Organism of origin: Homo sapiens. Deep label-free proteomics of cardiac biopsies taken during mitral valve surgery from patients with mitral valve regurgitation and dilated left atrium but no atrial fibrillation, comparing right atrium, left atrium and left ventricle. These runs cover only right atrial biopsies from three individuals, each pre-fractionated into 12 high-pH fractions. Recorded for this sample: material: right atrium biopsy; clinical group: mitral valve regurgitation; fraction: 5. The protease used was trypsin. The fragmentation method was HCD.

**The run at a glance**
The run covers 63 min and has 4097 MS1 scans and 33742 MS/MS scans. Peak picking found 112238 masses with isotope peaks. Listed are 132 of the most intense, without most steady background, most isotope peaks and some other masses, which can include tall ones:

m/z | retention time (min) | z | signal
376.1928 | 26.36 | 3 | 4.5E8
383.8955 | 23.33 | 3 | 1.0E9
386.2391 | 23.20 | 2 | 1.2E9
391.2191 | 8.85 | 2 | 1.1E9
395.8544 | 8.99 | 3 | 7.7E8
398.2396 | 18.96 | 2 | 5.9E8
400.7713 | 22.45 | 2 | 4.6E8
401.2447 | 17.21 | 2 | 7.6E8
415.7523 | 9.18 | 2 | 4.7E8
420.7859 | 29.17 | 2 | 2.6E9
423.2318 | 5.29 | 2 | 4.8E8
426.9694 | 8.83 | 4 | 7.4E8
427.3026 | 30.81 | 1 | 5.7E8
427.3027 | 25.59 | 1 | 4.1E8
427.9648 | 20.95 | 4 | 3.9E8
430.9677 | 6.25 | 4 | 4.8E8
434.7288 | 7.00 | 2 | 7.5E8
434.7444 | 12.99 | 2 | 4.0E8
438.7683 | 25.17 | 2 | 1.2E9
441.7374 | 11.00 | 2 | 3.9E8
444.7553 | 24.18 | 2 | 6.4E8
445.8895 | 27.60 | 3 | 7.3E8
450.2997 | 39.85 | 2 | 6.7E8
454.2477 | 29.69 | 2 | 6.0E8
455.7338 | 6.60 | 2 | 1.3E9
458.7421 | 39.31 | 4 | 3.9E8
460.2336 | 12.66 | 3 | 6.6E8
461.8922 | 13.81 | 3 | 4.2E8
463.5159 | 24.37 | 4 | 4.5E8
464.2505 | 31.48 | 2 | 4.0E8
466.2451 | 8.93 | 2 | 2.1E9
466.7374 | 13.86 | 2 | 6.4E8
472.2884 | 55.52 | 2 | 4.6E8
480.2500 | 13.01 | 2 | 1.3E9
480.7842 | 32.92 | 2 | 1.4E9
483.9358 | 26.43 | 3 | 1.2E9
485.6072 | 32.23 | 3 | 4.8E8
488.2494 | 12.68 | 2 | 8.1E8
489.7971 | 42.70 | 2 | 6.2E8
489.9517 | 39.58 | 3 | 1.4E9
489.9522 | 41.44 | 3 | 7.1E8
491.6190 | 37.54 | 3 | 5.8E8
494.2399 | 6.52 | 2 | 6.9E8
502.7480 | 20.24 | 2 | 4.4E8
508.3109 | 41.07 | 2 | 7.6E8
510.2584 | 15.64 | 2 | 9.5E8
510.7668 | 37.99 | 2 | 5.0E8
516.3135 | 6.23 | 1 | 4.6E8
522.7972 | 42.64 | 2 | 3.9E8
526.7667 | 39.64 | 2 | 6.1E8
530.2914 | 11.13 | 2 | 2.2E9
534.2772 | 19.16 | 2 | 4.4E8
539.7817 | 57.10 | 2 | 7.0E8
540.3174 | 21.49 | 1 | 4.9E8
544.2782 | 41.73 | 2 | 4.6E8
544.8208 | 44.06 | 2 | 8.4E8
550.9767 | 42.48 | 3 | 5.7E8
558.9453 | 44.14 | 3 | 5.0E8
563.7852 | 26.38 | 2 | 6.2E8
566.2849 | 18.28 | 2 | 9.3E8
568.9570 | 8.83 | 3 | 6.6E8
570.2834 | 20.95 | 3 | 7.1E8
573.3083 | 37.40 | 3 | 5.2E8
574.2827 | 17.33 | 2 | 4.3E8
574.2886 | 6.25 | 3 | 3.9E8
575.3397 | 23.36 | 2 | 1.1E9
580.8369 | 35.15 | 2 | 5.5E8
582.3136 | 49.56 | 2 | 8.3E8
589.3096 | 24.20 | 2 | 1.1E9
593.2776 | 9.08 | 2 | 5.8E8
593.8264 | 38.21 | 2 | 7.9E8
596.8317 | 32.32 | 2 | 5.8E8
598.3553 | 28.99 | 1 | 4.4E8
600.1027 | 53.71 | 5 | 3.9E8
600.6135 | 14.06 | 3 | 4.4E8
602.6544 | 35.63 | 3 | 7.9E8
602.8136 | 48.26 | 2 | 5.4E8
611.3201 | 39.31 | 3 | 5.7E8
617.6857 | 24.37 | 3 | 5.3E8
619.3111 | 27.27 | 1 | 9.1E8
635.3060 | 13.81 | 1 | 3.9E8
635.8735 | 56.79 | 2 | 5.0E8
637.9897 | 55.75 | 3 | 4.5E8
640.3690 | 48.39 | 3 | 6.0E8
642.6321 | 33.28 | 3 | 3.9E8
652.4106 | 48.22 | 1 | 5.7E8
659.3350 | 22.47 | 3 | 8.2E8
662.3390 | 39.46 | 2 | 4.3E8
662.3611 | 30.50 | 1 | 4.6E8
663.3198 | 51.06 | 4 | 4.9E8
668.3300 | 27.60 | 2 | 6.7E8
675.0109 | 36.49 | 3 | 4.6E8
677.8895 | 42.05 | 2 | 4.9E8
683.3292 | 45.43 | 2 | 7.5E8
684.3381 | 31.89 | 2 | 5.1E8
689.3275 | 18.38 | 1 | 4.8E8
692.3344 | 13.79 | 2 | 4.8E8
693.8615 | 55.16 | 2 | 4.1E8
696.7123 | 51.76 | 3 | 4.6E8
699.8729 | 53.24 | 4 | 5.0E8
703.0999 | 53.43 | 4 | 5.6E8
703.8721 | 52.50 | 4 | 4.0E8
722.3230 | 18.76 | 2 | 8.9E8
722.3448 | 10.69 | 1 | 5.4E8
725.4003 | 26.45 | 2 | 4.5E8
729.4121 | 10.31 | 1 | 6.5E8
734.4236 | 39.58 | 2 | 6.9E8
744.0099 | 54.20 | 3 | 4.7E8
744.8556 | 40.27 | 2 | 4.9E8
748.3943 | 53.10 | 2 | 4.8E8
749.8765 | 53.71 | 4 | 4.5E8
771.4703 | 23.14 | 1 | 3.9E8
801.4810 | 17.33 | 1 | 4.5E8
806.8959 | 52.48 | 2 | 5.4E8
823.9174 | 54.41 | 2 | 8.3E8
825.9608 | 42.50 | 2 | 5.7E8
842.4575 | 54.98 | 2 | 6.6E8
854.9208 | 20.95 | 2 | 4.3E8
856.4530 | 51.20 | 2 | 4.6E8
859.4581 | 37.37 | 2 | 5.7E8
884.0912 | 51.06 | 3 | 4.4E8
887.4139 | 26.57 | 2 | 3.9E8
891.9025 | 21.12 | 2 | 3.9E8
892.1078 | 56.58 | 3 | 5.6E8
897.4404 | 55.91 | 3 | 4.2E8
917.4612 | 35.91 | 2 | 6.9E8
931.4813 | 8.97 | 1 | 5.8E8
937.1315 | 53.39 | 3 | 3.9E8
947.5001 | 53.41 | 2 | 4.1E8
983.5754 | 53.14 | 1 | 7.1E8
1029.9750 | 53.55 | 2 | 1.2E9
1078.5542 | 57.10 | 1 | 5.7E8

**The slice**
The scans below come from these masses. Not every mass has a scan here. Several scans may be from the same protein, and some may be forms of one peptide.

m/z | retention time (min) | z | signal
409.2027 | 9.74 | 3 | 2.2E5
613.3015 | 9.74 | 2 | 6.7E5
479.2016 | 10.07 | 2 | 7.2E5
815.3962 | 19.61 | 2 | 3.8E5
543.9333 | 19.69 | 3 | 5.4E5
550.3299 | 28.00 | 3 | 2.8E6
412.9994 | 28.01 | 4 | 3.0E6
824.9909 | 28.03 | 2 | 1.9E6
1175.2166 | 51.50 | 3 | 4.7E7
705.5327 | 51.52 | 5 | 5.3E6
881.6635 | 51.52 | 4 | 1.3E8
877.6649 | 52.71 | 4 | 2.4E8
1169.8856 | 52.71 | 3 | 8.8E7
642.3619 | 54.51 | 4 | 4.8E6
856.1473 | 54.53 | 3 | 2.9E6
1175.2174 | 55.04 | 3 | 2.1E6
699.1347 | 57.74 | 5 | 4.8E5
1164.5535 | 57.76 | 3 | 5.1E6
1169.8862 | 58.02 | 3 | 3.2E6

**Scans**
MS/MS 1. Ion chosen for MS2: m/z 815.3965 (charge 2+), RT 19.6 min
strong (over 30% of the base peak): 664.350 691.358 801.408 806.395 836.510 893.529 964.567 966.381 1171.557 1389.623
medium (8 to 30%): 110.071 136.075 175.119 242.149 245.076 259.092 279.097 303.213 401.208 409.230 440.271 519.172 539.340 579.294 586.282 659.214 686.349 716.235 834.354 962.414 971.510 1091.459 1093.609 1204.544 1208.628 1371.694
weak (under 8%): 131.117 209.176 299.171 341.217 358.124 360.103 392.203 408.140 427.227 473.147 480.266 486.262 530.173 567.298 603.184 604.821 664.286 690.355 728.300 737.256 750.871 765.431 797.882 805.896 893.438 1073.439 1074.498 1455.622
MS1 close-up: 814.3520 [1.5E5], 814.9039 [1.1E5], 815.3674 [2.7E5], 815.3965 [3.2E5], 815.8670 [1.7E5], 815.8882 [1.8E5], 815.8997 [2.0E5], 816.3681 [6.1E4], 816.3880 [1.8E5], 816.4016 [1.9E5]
Candidates:
1. Q(deam)EYDEAGPSIVHRK 99%
Source protein: Actin, alpha cardiac muscle 1 (ACTC1, P68032) (or a close relative)
Marked peaks: 303.213 (y2); 440.271 (y3); 539.340 (y4); 836.510 (y7); 893.529 (y8); 964.567 (y9); 1093.609 (y10); 1208.628 (y11); 604.821 (y11^2+); 1371.694 (y12); 686.349 (y12^2+); 750.871 (y13^2+); 259.092 (b2); 737.256 (b6); 1091.459 (b10); 664.286 (b12^2+); 519.172 (b4-H2O); 1073.439 (b10-H2O); 806.395 (prec-H2O^2+); 408.140 (EYD internal); 110.071 (immonium H); 136.075 (immonium Y)

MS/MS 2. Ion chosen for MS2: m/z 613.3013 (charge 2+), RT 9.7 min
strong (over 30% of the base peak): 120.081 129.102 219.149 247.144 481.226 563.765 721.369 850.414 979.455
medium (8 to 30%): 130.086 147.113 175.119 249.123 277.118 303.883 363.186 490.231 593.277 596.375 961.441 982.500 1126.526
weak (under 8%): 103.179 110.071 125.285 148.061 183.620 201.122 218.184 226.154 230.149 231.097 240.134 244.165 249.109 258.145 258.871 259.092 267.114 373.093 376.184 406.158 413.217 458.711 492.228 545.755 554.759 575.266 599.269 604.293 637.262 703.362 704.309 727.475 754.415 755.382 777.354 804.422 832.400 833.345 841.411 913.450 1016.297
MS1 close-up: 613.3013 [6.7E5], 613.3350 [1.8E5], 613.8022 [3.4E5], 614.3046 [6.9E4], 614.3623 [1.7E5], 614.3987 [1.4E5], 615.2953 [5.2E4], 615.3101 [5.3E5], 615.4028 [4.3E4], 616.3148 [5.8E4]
Candidates:
1. VFEEKTESEK 99%
Source protein: Mitochondrial transcription rescue factor 1 (MTRES1, Q9P0P8)
Marked peaks: 147.113 (y1); 363.186 (y3); 492.228 (y4); 593.277 (y5); 721.369 (y6); 850.414 (y7); 979.455 (y8); 490.231 (y8^2+); 1126.526 (y9); 563.765 (y9^2+); 247.144 (b2); 376.184 (b3); 129.102 (y1-H2O); 130.086 (y1-NH3); 258.145 (y2-H2O); 575.266 (y5-H2O); 703.362 (y6-H2O); 832.400 (y7-H2O); 961.441 (y8-H2O); 481.226 (y8-H2O^2+); 554.759 (y9-H2O^2+); 219.149 (a2); 604.293 (prec-H2O^2+); 230.149 (KT internal); 231.097 (TE internal); 249.123 (FE-CO internal); 259.092 (EE internal); 277.118 (FE internal); 406.158 (FEE internal); 120.081 (immonium F)

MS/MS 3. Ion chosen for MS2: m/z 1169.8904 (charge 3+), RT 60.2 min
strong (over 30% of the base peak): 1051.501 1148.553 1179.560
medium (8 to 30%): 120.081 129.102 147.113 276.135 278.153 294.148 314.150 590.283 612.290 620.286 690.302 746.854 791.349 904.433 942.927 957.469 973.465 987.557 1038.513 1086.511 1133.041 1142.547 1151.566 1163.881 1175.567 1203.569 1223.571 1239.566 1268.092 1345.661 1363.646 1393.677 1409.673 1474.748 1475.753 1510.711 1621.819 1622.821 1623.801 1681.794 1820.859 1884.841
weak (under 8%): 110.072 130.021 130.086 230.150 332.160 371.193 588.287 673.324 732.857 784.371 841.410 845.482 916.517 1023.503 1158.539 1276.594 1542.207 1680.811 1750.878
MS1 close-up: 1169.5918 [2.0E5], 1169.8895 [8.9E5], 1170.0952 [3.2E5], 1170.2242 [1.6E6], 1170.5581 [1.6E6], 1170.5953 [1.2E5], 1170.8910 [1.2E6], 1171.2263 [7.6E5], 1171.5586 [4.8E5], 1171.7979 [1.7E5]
Candidates:
1. FRC(cam)PETLFQPSFIGM(ox)ESAGIHETTYNSIMK 50%
2. FRC(cam)PETLFQPSFIGMESAGIHETTYNSIM(ox)K 50%
The site of the modification is ambiguous.
Source protein: Actin, alpha cardiac muscle 1 (ACTC1, P68032) (or a close relative)
Marked peaks under the best match: 147.113 (y1); 278.153 (y2); 957.469 (y8); 1086.511 (y9); 1223.571 (y10); 612.290 (y10^2+); 1393.677 (y12); 732.857 (y13^2+); 1884.841 (y17); 942.927 (y17^2+); 1409.673 (y25^2+); 690.302 (b5); 791.349 (b6); 904.433 (b7); 1051.501 (b8); 1179.560 (b9); 590.283 (b9^2+); 1363.646 (b11); 1510.711 (b12); 1623.801 (b13); 1680.811 (b14); 129.102 (y1-H2O); 130.086 (y1-NH3); 673.324 (b11-H2O^2+); 746.854 (b12-H2O^2+); 1023.503 (a8); 1151.566 (a9); 1148.553 (prec-CH4SO^3+); 1163.881 (prec-H2O^3+); 276.135 (FQ internal); 314.150 (PSF-H2O internal); 332.160 (PSF internal); 110.072 (immonium H); 120.081 (immonium F)

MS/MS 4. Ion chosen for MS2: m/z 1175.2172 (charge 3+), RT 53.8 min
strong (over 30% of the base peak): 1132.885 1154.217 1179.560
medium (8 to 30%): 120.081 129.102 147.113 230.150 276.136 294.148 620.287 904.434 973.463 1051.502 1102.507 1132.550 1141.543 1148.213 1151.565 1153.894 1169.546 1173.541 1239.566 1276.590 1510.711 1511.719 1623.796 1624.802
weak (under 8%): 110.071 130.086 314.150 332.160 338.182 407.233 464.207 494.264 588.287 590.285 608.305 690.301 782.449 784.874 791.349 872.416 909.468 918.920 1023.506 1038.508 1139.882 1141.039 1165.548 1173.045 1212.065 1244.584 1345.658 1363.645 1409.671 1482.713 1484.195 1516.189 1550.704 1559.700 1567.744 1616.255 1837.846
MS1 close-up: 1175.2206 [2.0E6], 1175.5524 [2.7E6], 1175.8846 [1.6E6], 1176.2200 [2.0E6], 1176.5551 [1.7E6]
Candidates:
1. FRC(cam)PETLFQPSFIGM(ox)ESAGIHETTYNSIM(ox)K 99%
Source protein: Actin, alpha cardiac muscle 1 (ACTC1, P68032) (or a close relative)
Marked peaks: 147.113 (y1); 294.148 (y2); 407.233 (y3); 494.264 (y4); 608.305 (y5); 872.416 (y7); 973.463 (y8); 1102.507 (y9); 1239.566 (y10); 620.287 (y10^2+); 1409.671 (y12); 1567.744 (y14); 1173.045 (y21^2+); 464.207 (b3); 690.301 (b5); 791.349 (b6); 904.434 (b7); 1051.502 (b8); 1179.560 (b9); 590.285 (b9^2+); 1363.645 (b11); 1510.711 (b12); 1623.796 (b13); 129.102 (y1-H2O); 130.086 (y1-NH3); 230.150 (y2-CH4SO); 276.136 (y2-H2O); 909.468 (y8-CH4SO); 1038.508 (y9-CH4SO); 588.287 (y10-CH4SO^2+); 1550.704 (y14-NH3); 1141.039 (y21-CH4SO^2+); 1023.506 (a8); 1151.565 (a9); 1482.713 (a12); 1169.546 (prec-NH3^3+); 314.150 (PSF-H2O internal); 332.160 (PSF internal); 110.071 (immonium H); 120.081 (immonium F); 1141.543 (y21-CH4SO^2+ isotope); 1173.541 (y21^2+ isotope); 1511.719 (b12 isotope); 1624.802 (b13 isotope)

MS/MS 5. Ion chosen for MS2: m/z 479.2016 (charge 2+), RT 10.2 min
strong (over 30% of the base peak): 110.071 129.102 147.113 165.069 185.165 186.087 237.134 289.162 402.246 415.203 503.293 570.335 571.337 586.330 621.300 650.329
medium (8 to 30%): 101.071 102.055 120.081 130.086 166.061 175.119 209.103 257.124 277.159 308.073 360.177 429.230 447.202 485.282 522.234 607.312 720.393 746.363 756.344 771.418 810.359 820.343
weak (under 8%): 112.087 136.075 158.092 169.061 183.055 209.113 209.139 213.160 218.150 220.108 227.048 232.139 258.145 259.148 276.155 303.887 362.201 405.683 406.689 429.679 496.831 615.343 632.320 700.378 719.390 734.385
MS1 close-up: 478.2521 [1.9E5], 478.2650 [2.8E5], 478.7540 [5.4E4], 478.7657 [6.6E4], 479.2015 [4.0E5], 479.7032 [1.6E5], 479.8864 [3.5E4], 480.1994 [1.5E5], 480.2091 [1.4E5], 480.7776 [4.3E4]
Candidates:
1. M(ox)C(cam)M(ox)TLGGR 99%
Source protein: Mitochondrial inner membrane m-AAA protease component AFG3L2 (AFG3L2, Q9Y4W6)
Marked peaks: 175.119 (y1); 232.139 (y2); 289.162 (y3); 402.246 (y4); 503.293 (y5); 650.329 (y6); 810.359 (y7); 405.683 (y7^2+); 308.073 (b2); 158.092 (y1-NH3); 485.282 (y5-H2O); 586.330 (y6-CH4SO); 632.320 (y6-H2O); 746.363 (y7-CH4SO); 447.202 (prec-CH4SO^2+); 112.087 (immonium R-NH3)

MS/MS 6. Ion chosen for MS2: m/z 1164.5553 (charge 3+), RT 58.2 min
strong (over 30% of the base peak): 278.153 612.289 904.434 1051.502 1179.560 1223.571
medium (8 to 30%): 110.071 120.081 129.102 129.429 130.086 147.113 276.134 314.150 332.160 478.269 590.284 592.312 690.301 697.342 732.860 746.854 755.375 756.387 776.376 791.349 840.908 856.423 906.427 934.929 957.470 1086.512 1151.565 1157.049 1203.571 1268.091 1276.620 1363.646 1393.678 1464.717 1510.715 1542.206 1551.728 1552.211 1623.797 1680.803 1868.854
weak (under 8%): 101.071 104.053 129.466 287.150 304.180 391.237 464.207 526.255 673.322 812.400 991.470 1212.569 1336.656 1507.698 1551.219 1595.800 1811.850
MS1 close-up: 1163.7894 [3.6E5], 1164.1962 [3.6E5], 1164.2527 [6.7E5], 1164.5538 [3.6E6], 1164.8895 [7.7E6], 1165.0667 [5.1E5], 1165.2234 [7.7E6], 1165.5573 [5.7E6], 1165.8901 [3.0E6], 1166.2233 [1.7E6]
Relative to scan 4, the neutral mass is about 31.99 Da lighter. Recurring here: scan 4's b7, b8, b9, b9^2+, b11, b12, b13 and y1. Shifted by that mass, divided by the ion's charge: that scan's y21^2+ to 1157.049.
Candidates:
1. FRC(cam)PETLFQPSFIGMESAGIHETTYNSIMK 99%
Source protein: Actin, alpha cardiac muscle 1 (ACTC1, P68032) (or a close relative)
Marked peaks: 147.113 (y1); 278.153 (y2); 391.237 (y3); 478.269 (y4); 592.312 (y5); 755.375 (y6); 856.423 (y7); 957.470 (y8); 1086.512 (y9); 1223.571 (y10); 612.289 (y10^2+); 1336.656 (y11); 1393.678 (y12); 697.342 (y12^2+); 1464.717 (y13); 732.860 (y13^2+); 776.376 (y14^2+); 1868.854 (y17); 934.929 (y17^2+); 991.470 (y18^2+); 1157.049 (y21^2+); 304.180 (b2); 464.207 (b3); 690.301 (b5); 791.349 (b6); 904.434 (b7); 1051.502 (b8); 526.255 (b8^2+); 1179.560 (b9); 590.284 (b9^2+); 1276.620 (b10); 1363.646 (b11); 1510.715 (b12); 1623.797 (b13); 812.400 (b13^2+); 840.908 (b14^2+); 1811.850 (b15); 906.427 (b15^2+); 1203.571 (b21^2+); 1268.091 (b22^2+); 1507.698 (b26^2+); 1551.219 (b27^2+); 129.102 (y1-H2O); 130.086 (y1-NH3); 1212.569 (y22-NH3^2+); 287.150 (b2-NH3); 673.322 (b11-H2O^2+); 746.854 (b12-H2O^2+); 1542.206 (b27-H2O^2+); 1151.565 (a9); 1595.800 (a13); 276.134 (FQ internal); 314.150 (PSF-H2O internal); 332.160 (PSF internal); 101.071 (immonium Q); 104.053 (immonium M); 110.071 (immonium H); 120.081 (immonium F)

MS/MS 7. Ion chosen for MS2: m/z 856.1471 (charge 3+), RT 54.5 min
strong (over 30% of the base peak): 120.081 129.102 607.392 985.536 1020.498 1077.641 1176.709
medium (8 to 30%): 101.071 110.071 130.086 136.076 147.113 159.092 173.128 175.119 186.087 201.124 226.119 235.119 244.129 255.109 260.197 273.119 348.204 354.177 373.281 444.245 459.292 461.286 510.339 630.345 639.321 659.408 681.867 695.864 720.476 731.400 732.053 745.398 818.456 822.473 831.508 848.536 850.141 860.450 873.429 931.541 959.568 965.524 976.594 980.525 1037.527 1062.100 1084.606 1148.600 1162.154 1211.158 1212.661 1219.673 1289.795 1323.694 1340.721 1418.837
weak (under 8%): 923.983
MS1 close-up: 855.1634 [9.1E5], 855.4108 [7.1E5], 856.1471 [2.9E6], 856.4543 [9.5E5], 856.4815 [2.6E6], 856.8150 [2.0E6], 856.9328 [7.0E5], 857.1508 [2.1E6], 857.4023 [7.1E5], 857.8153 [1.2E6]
Candidates:
1. KDSLSVNEFKELVTQQLPHLLK 99%
Source protein: Protein S100-A13 (S100A13, Q99584)
Marked peaks: 147.113 (y1); 260.197 (y2); 373.281 (y3); 510.339 (y4); 607.392 (y5); 720.476 (y6); 848.536 (y7); 976.594 (y8); 1077.641 (y9); 1176.709 (y10); 1289.795 (y11); 1418.837 (y12); 1062.100 (y18^2+); 1162.154 (y20^2+); 1219.673 (y21^2+); 244.129 (b2); 444.245 (b4); 630.345 (b6); 873.429 (b8); 1020.498 (b9); 1148.600 (b10); 639.321 (b11^2+); 695.864 (b12^2+); 745.398 (b13^2+); 923.983 (b16^2+); 980.525 (b17^2+); 129.102 (y1-H2O); 130.086 (y1-NH3); 831.508 (y7-NH3); 959.568 (y8-NH3); 1211.158 (y21-NH3^2+); 226.119 (b2-H2O); 850.141 (prec-H2O^3+); 173.128 (SL-CO internal); 201.124 (SL internal); 235.119 (PH internal); 348.204 (LPH internal); 461.286 (LPHL internal); 101.071 (immonium Q); 110.071 (immonium H); 120.081 (immonium F)

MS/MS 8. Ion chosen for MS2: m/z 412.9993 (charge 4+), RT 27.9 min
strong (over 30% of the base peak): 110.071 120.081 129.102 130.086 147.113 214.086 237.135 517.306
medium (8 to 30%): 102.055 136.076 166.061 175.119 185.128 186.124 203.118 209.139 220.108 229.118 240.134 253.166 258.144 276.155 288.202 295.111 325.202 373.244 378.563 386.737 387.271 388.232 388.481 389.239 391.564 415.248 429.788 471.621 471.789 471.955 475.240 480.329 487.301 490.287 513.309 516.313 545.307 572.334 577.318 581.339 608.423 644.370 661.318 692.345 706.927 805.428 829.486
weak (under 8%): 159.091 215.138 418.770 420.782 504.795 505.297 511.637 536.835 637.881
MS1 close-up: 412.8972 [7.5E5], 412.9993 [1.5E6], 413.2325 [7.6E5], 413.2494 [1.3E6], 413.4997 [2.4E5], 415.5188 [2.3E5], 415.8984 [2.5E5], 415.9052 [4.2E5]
Candidates:
1. VHLRPLKLDSTLEK 99%
Source protein: Mitochondrial inner membrane m-AAA protease component AFG3L2 (AFG3L2, Q9Y4W6)
Marked peaks: 147.113 (y1); 276.155 (y2); 389.239 (y3); 490.287 (y4); 577.318 (y5); 692.345 (y6); 805.428 (y7); 572.334 (y10^2+); 706.927 (y12^2+); 471.621 (y12^3+); 517.306 (y13^3+); 388.232 (y13^4+); 237.135 (b2); 536.835 (b9^2+); 129.102 (y1-H2O); 130.086 (y1-NH3); 258.144 (y2-H2O); 209.139 (a2); 480.329 (LRPL internal); 102.055 (immonium E); 110.071 (immonium H); 388.481 (y13^4+ isotope); 471.955 (y12^3+ isotope)

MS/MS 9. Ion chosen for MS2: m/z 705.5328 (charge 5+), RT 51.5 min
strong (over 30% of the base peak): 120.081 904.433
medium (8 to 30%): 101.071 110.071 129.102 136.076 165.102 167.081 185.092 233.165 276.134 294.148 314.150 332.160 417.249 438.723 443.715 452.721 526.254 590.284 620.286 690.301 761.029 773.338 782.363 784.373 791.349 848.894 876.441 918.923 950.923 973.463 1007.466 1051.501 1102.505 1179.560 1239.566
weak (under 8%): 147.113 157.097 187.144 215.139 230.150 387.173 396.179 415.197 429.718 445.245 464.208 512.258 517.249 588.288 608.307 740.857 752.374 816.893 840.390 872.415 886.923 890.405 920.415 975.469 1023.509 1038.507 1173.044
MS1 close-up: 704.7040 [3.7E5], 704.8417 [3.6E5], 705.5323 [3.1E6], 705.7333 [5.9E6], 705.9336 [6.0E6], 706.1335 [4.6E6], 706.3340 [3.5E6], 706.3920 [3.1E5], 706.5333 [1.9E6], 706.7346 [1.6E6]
The same neutral mass as scan 4, in a different charge state, but 2 min earlier. Recurring here: that scan's y2, y5, y7, y8, y9, y10, y10^2+ and y21^2+.
Candidates:
1. FRC(cam)PETLFQPSFIGM(ox)ESAGIHETTYNSIM(ox)K 99%
Source protein: Actin, alpha cardiac muscle 1 (ACTC1, P68032) (or a close relative)
Marked peaks: 147.113 (y1); 294.148 (y2); 608.307 (y5); 872.415 (y7); 973.463 (y8); 1102.505 (y9); 1239.566 (y10); 620.286 (y10^2+); 740.857 (y13^2+); 784.373 (y14^2+); 848.894 (y15^2+); 950.923 (y17^2+); 1007.466 (y18^2+); 1173.044 (y21^2+); 782.363 (y21^3+); 464.208 (b3); 690.301 (b5); 791.349 (b6); 396.179 (b6^2+); 904.433 (b7); 452.721 (b7^2+); 1051.501 (b8); 526.254 (b8^2+); 1179.560 (b9); 590.284 (b9^2+); 129.102 (y1-H2O); 230.150 (y2-CH4SO); 1038.507 (y9-CH4SO); 588.288 (y10-CH4SO^2+); 752.374 (y14-CH4SO^2+); 816.893 (y15-CH4SO^2+); 918.923 (y17-CH4SO^2+); 975.469 (y18-CH4SO^2+); 773.338 (b6-H2O); 387.173 (b6-H2O^2+); 443.715 (b7-H2O^2+); 517.249 (b8-H2O^2+); 876.441 (a7); 1023.509 (a8); 157.097 (PS-CO internal); 167.081 (PS-H2O internal); 185.092 (PS internal); 187.144 (TL-CO internal); 215.139 (TL internal); 276.134 (FQ internal); 314.150 (PSF-H2O internal); 332.160 (PSF internal); 445.245 (PSFI internal); 101.071 (immonium Q); 110.071 (immonium H); 120.081 (immonium F); 136.076 (immonium Y)

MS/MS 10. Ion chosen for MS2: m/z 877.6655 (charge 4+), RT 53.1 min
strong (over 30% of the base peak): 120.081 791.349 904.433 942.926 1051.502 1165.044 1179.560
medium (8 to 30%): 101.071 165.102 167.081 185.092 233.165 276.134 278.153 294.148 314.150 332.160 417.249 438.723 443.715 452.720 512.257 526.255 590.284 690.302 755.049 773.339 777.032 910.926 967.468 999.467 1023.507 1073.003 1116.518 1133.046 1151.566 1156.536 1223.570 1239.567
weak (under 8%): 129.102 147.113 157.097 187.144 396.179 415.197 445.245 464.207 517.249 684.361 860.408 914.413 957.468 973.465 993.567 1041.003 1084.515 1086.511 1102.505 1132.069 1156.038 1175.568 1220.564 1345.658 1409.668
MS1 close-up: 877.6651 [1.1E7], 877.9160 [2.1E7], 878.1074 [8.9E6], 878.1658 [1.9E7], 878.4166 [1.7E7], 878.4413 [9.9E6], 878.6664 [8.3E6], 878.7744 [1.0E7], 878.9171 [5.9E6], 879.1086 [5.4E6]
Relative to scan 9, this peptide measures about 15.99 Da lighter. Recurring here: that scan's b8^2+, b9, b9^2+, y1, y2, y8, y9 and y10. Shifted by that mass, divided by the ion's charge: that scan's y17^2+ to 942.926, y18^2+ to 999.467, y21^2+ to 1165.044, y21^3+ to 777.032.
Candidates:
1. FRC(cam)PETLFQPSFIGMESAGIHETTYNSIM(ox)K 95%
Source protein: Actin, alpha cardiac muscle 1 (ACTC1, P68032) (or a close relative)
Marked peaks: 147.113 (y1); 294.148 (y2); 973.465 (y8); 1102.505 (y9); 1239.567 (y10); 1409.668 (y12); 914.413 (y16^2+); 942.926 (y17^2+); 999.467 (y18^2+); 1073.003 (y19^2+); 1116.518 (y20^2+); 1165.044 (y21^2+); 777.032 (y21^3+); 464.207 (b3); 690.302 (b5); 791.349 (b6); 396.179 (b6^2+); 904.433 (b7); 452.720 (b7^2+); 1051.502 (b8); 526.255 (b8^2+); 1179.560 (b9); 590.284 (b9^2+); 129.102 (y1-H2O); 1175.568 (y10-CH4SO); 910.926 (y17-CH4SO^2+); 967.468 (y18-CH4SO^2+); 1041.003 (y19-CH4SO^2+); 1084.515 (y20-CH4SO^2+); 1133.046 (y21-CH4SO^2+); 1156.038 (y21-H2O^2+); 1156.536 (y21-NH3^2+); 1220.564 (y22-NH3^2+); 773.339 (b6-H2O); 443.715 (b7-H2O^2+); 517.249 (b8-H2O^2+); 1023.507 (a8); 1151.566 (a9); 157.097 (PS-CO internal); 167.081 (PS-H2O internal); 185.092 (PS internal); 276.134 (FQ internal); 314.150 (PSF-H2O internal); 332.160 (PSF internal); 445.245 (PSFI internal); 101.071 (immonium Q); 120.081 (immonium F)

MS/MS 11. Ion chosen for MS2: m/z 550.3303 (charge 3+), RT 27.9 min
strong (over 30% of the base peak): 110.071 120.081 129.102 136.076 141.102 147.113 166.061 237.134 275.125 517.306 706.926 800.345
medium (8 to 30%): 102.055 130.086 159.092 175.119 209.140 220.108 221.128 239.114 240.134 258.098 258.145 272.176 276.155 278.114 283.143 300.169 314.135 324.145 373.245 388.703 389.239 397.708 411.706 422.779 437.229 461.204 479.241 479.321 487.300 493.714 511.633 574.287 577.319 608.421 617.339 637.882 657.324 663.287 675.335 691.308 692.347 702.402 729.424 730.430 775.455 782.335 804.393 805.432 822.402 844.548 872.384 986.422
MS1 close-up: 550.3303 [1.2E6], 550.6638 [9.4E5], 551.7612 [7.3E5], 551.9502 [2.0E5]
Same neutral mass as scan 8, at another charge and at about the same time. Shared peaks include that scan's y1, y2, y3, y5, y6, y7, y12^2+ and y13^3+.
Candidates:
1. VHLRPLKLDSTLEK 99%
Source protein: Mitochondrial inner membrane m-AAA protease component AFG3L2 (AFG3L2, Q9Y4W6)
Marked peaks: 147.113 (y1); 276.155 (y2); 389.239 (y3); 577.319 (y5); 692.347 (y6); 805.432 (y7); 706.926 (y12^2+); 775.455 (y13^2+); 517.306 (y13^3+); 237.134 (b2); 844.548 (b7); 422.779 (b7^2+); 479.321 (b8^2+); 129.102 (y1-H2O); 130.086 (y1-NH3); 258.145 (y2-H2O); 209.140 (a2); 102.055 (immonium E); 110.071 (immonium H)

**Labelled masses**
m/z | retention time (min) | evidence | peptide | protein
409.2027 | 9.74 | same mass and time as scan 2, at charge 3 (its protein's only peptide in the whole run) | VFEEKTESEK | MTRES1 (rests on one peptide)
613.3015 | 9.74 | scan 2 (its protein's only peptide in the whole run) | VFEEKTESEK | MTRES1 (rests on one peptide)
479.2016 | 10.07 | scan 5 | M(ox)C(cam)M(ox)TLGGR | AFG3L2
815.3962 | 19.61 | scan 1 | Q(deam)EYDEAGPSIVHRK | ACTC1 (or a close relative)
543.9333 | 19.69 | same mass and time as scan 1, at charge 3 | Q(deam)EYDEAGPSIVHRK | ACTC1 (or a close relative)
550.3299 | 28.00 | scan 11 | VHLRPLKLDSTLEK | AFG3L2
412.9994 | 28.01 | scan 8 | VHLRPLKLDSTLEK | AFG3L2
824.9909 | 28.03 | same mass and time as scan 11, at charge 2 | VHLRPLKLDSTLEK | AFG3L2
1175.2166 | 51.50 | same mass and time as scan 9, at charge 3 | FRC(cam)PETLFQPSFIGM(ox)ESAGIHETTYNSIM(ox)K | ACTC1 (or a close relative)
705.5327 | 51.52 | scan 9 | FRC(cam)PETLFQPSFIGM(ox)ESAGIHETTYNSIM(ox)K | ACTC1 (or a close relative)
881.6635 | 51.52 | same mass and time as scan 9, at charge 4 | FRC(cam)PETLFQPSFIGM(ox)ESAGIHETTYNSIM(ox)K | ACTC1 (or a close relative)
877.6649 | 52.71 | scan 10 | FRC(cam)PETLFQPSFIGMESAGIHETTYNSIM(ox)K | ACTC1 (or a close relative)
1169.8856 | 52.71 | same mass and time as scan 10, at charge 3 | FRC(cam)PETLFQPSFIGMESAGIHETTYNSIM(ox)K | ACTC1 (or a close relative)
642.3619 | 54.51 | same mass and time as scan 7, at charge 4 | KDSLSVNEFKELVTQQLPHLLK | S100A13
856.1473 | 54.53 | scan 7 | KDSLSVNEFKELVTQQLPHLLK | S100A13
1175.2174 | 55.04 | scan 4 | FRC(cam)PETLFQPSFIGM(ox)ESAGIHETTYNSIM(ox)K | ACTC1 (or a close relative)
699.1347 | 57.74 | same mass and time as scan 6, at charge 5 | FRC(cam)PETLFQPSFIGMESAGIHETTYNSIMK | ACTC1 (or a close relative)
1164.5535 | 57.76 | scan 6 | FRC(cam)PETLFQPSFIGMESAGIHETTYNSIMK | ACTC1 (or a close relative)
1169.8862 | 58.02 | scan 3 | FRC(cam)PETLFQPSFIGM(ox)ESAGIHETTYNSIMK (site uncertain) | ACTC1 (or a close relative)

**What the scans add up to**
- Scans 1, 3, 4, 6, 9 and 10: 2 peptides of Actin, alpha cardiac muscle 1 (ACTC1, P68032). These scans cover residues 257-286 and 362-375 of its 377 residues. Each could also come from a close relative.
- Scans 5, 8 and 11: 2 peptides of Mitochondrial inner membrane m-AAA protease component AFG3L2 (AFG3L2, Q9Y4W6). These scans cover residues 489-502 and 625-632 of its 797 residues.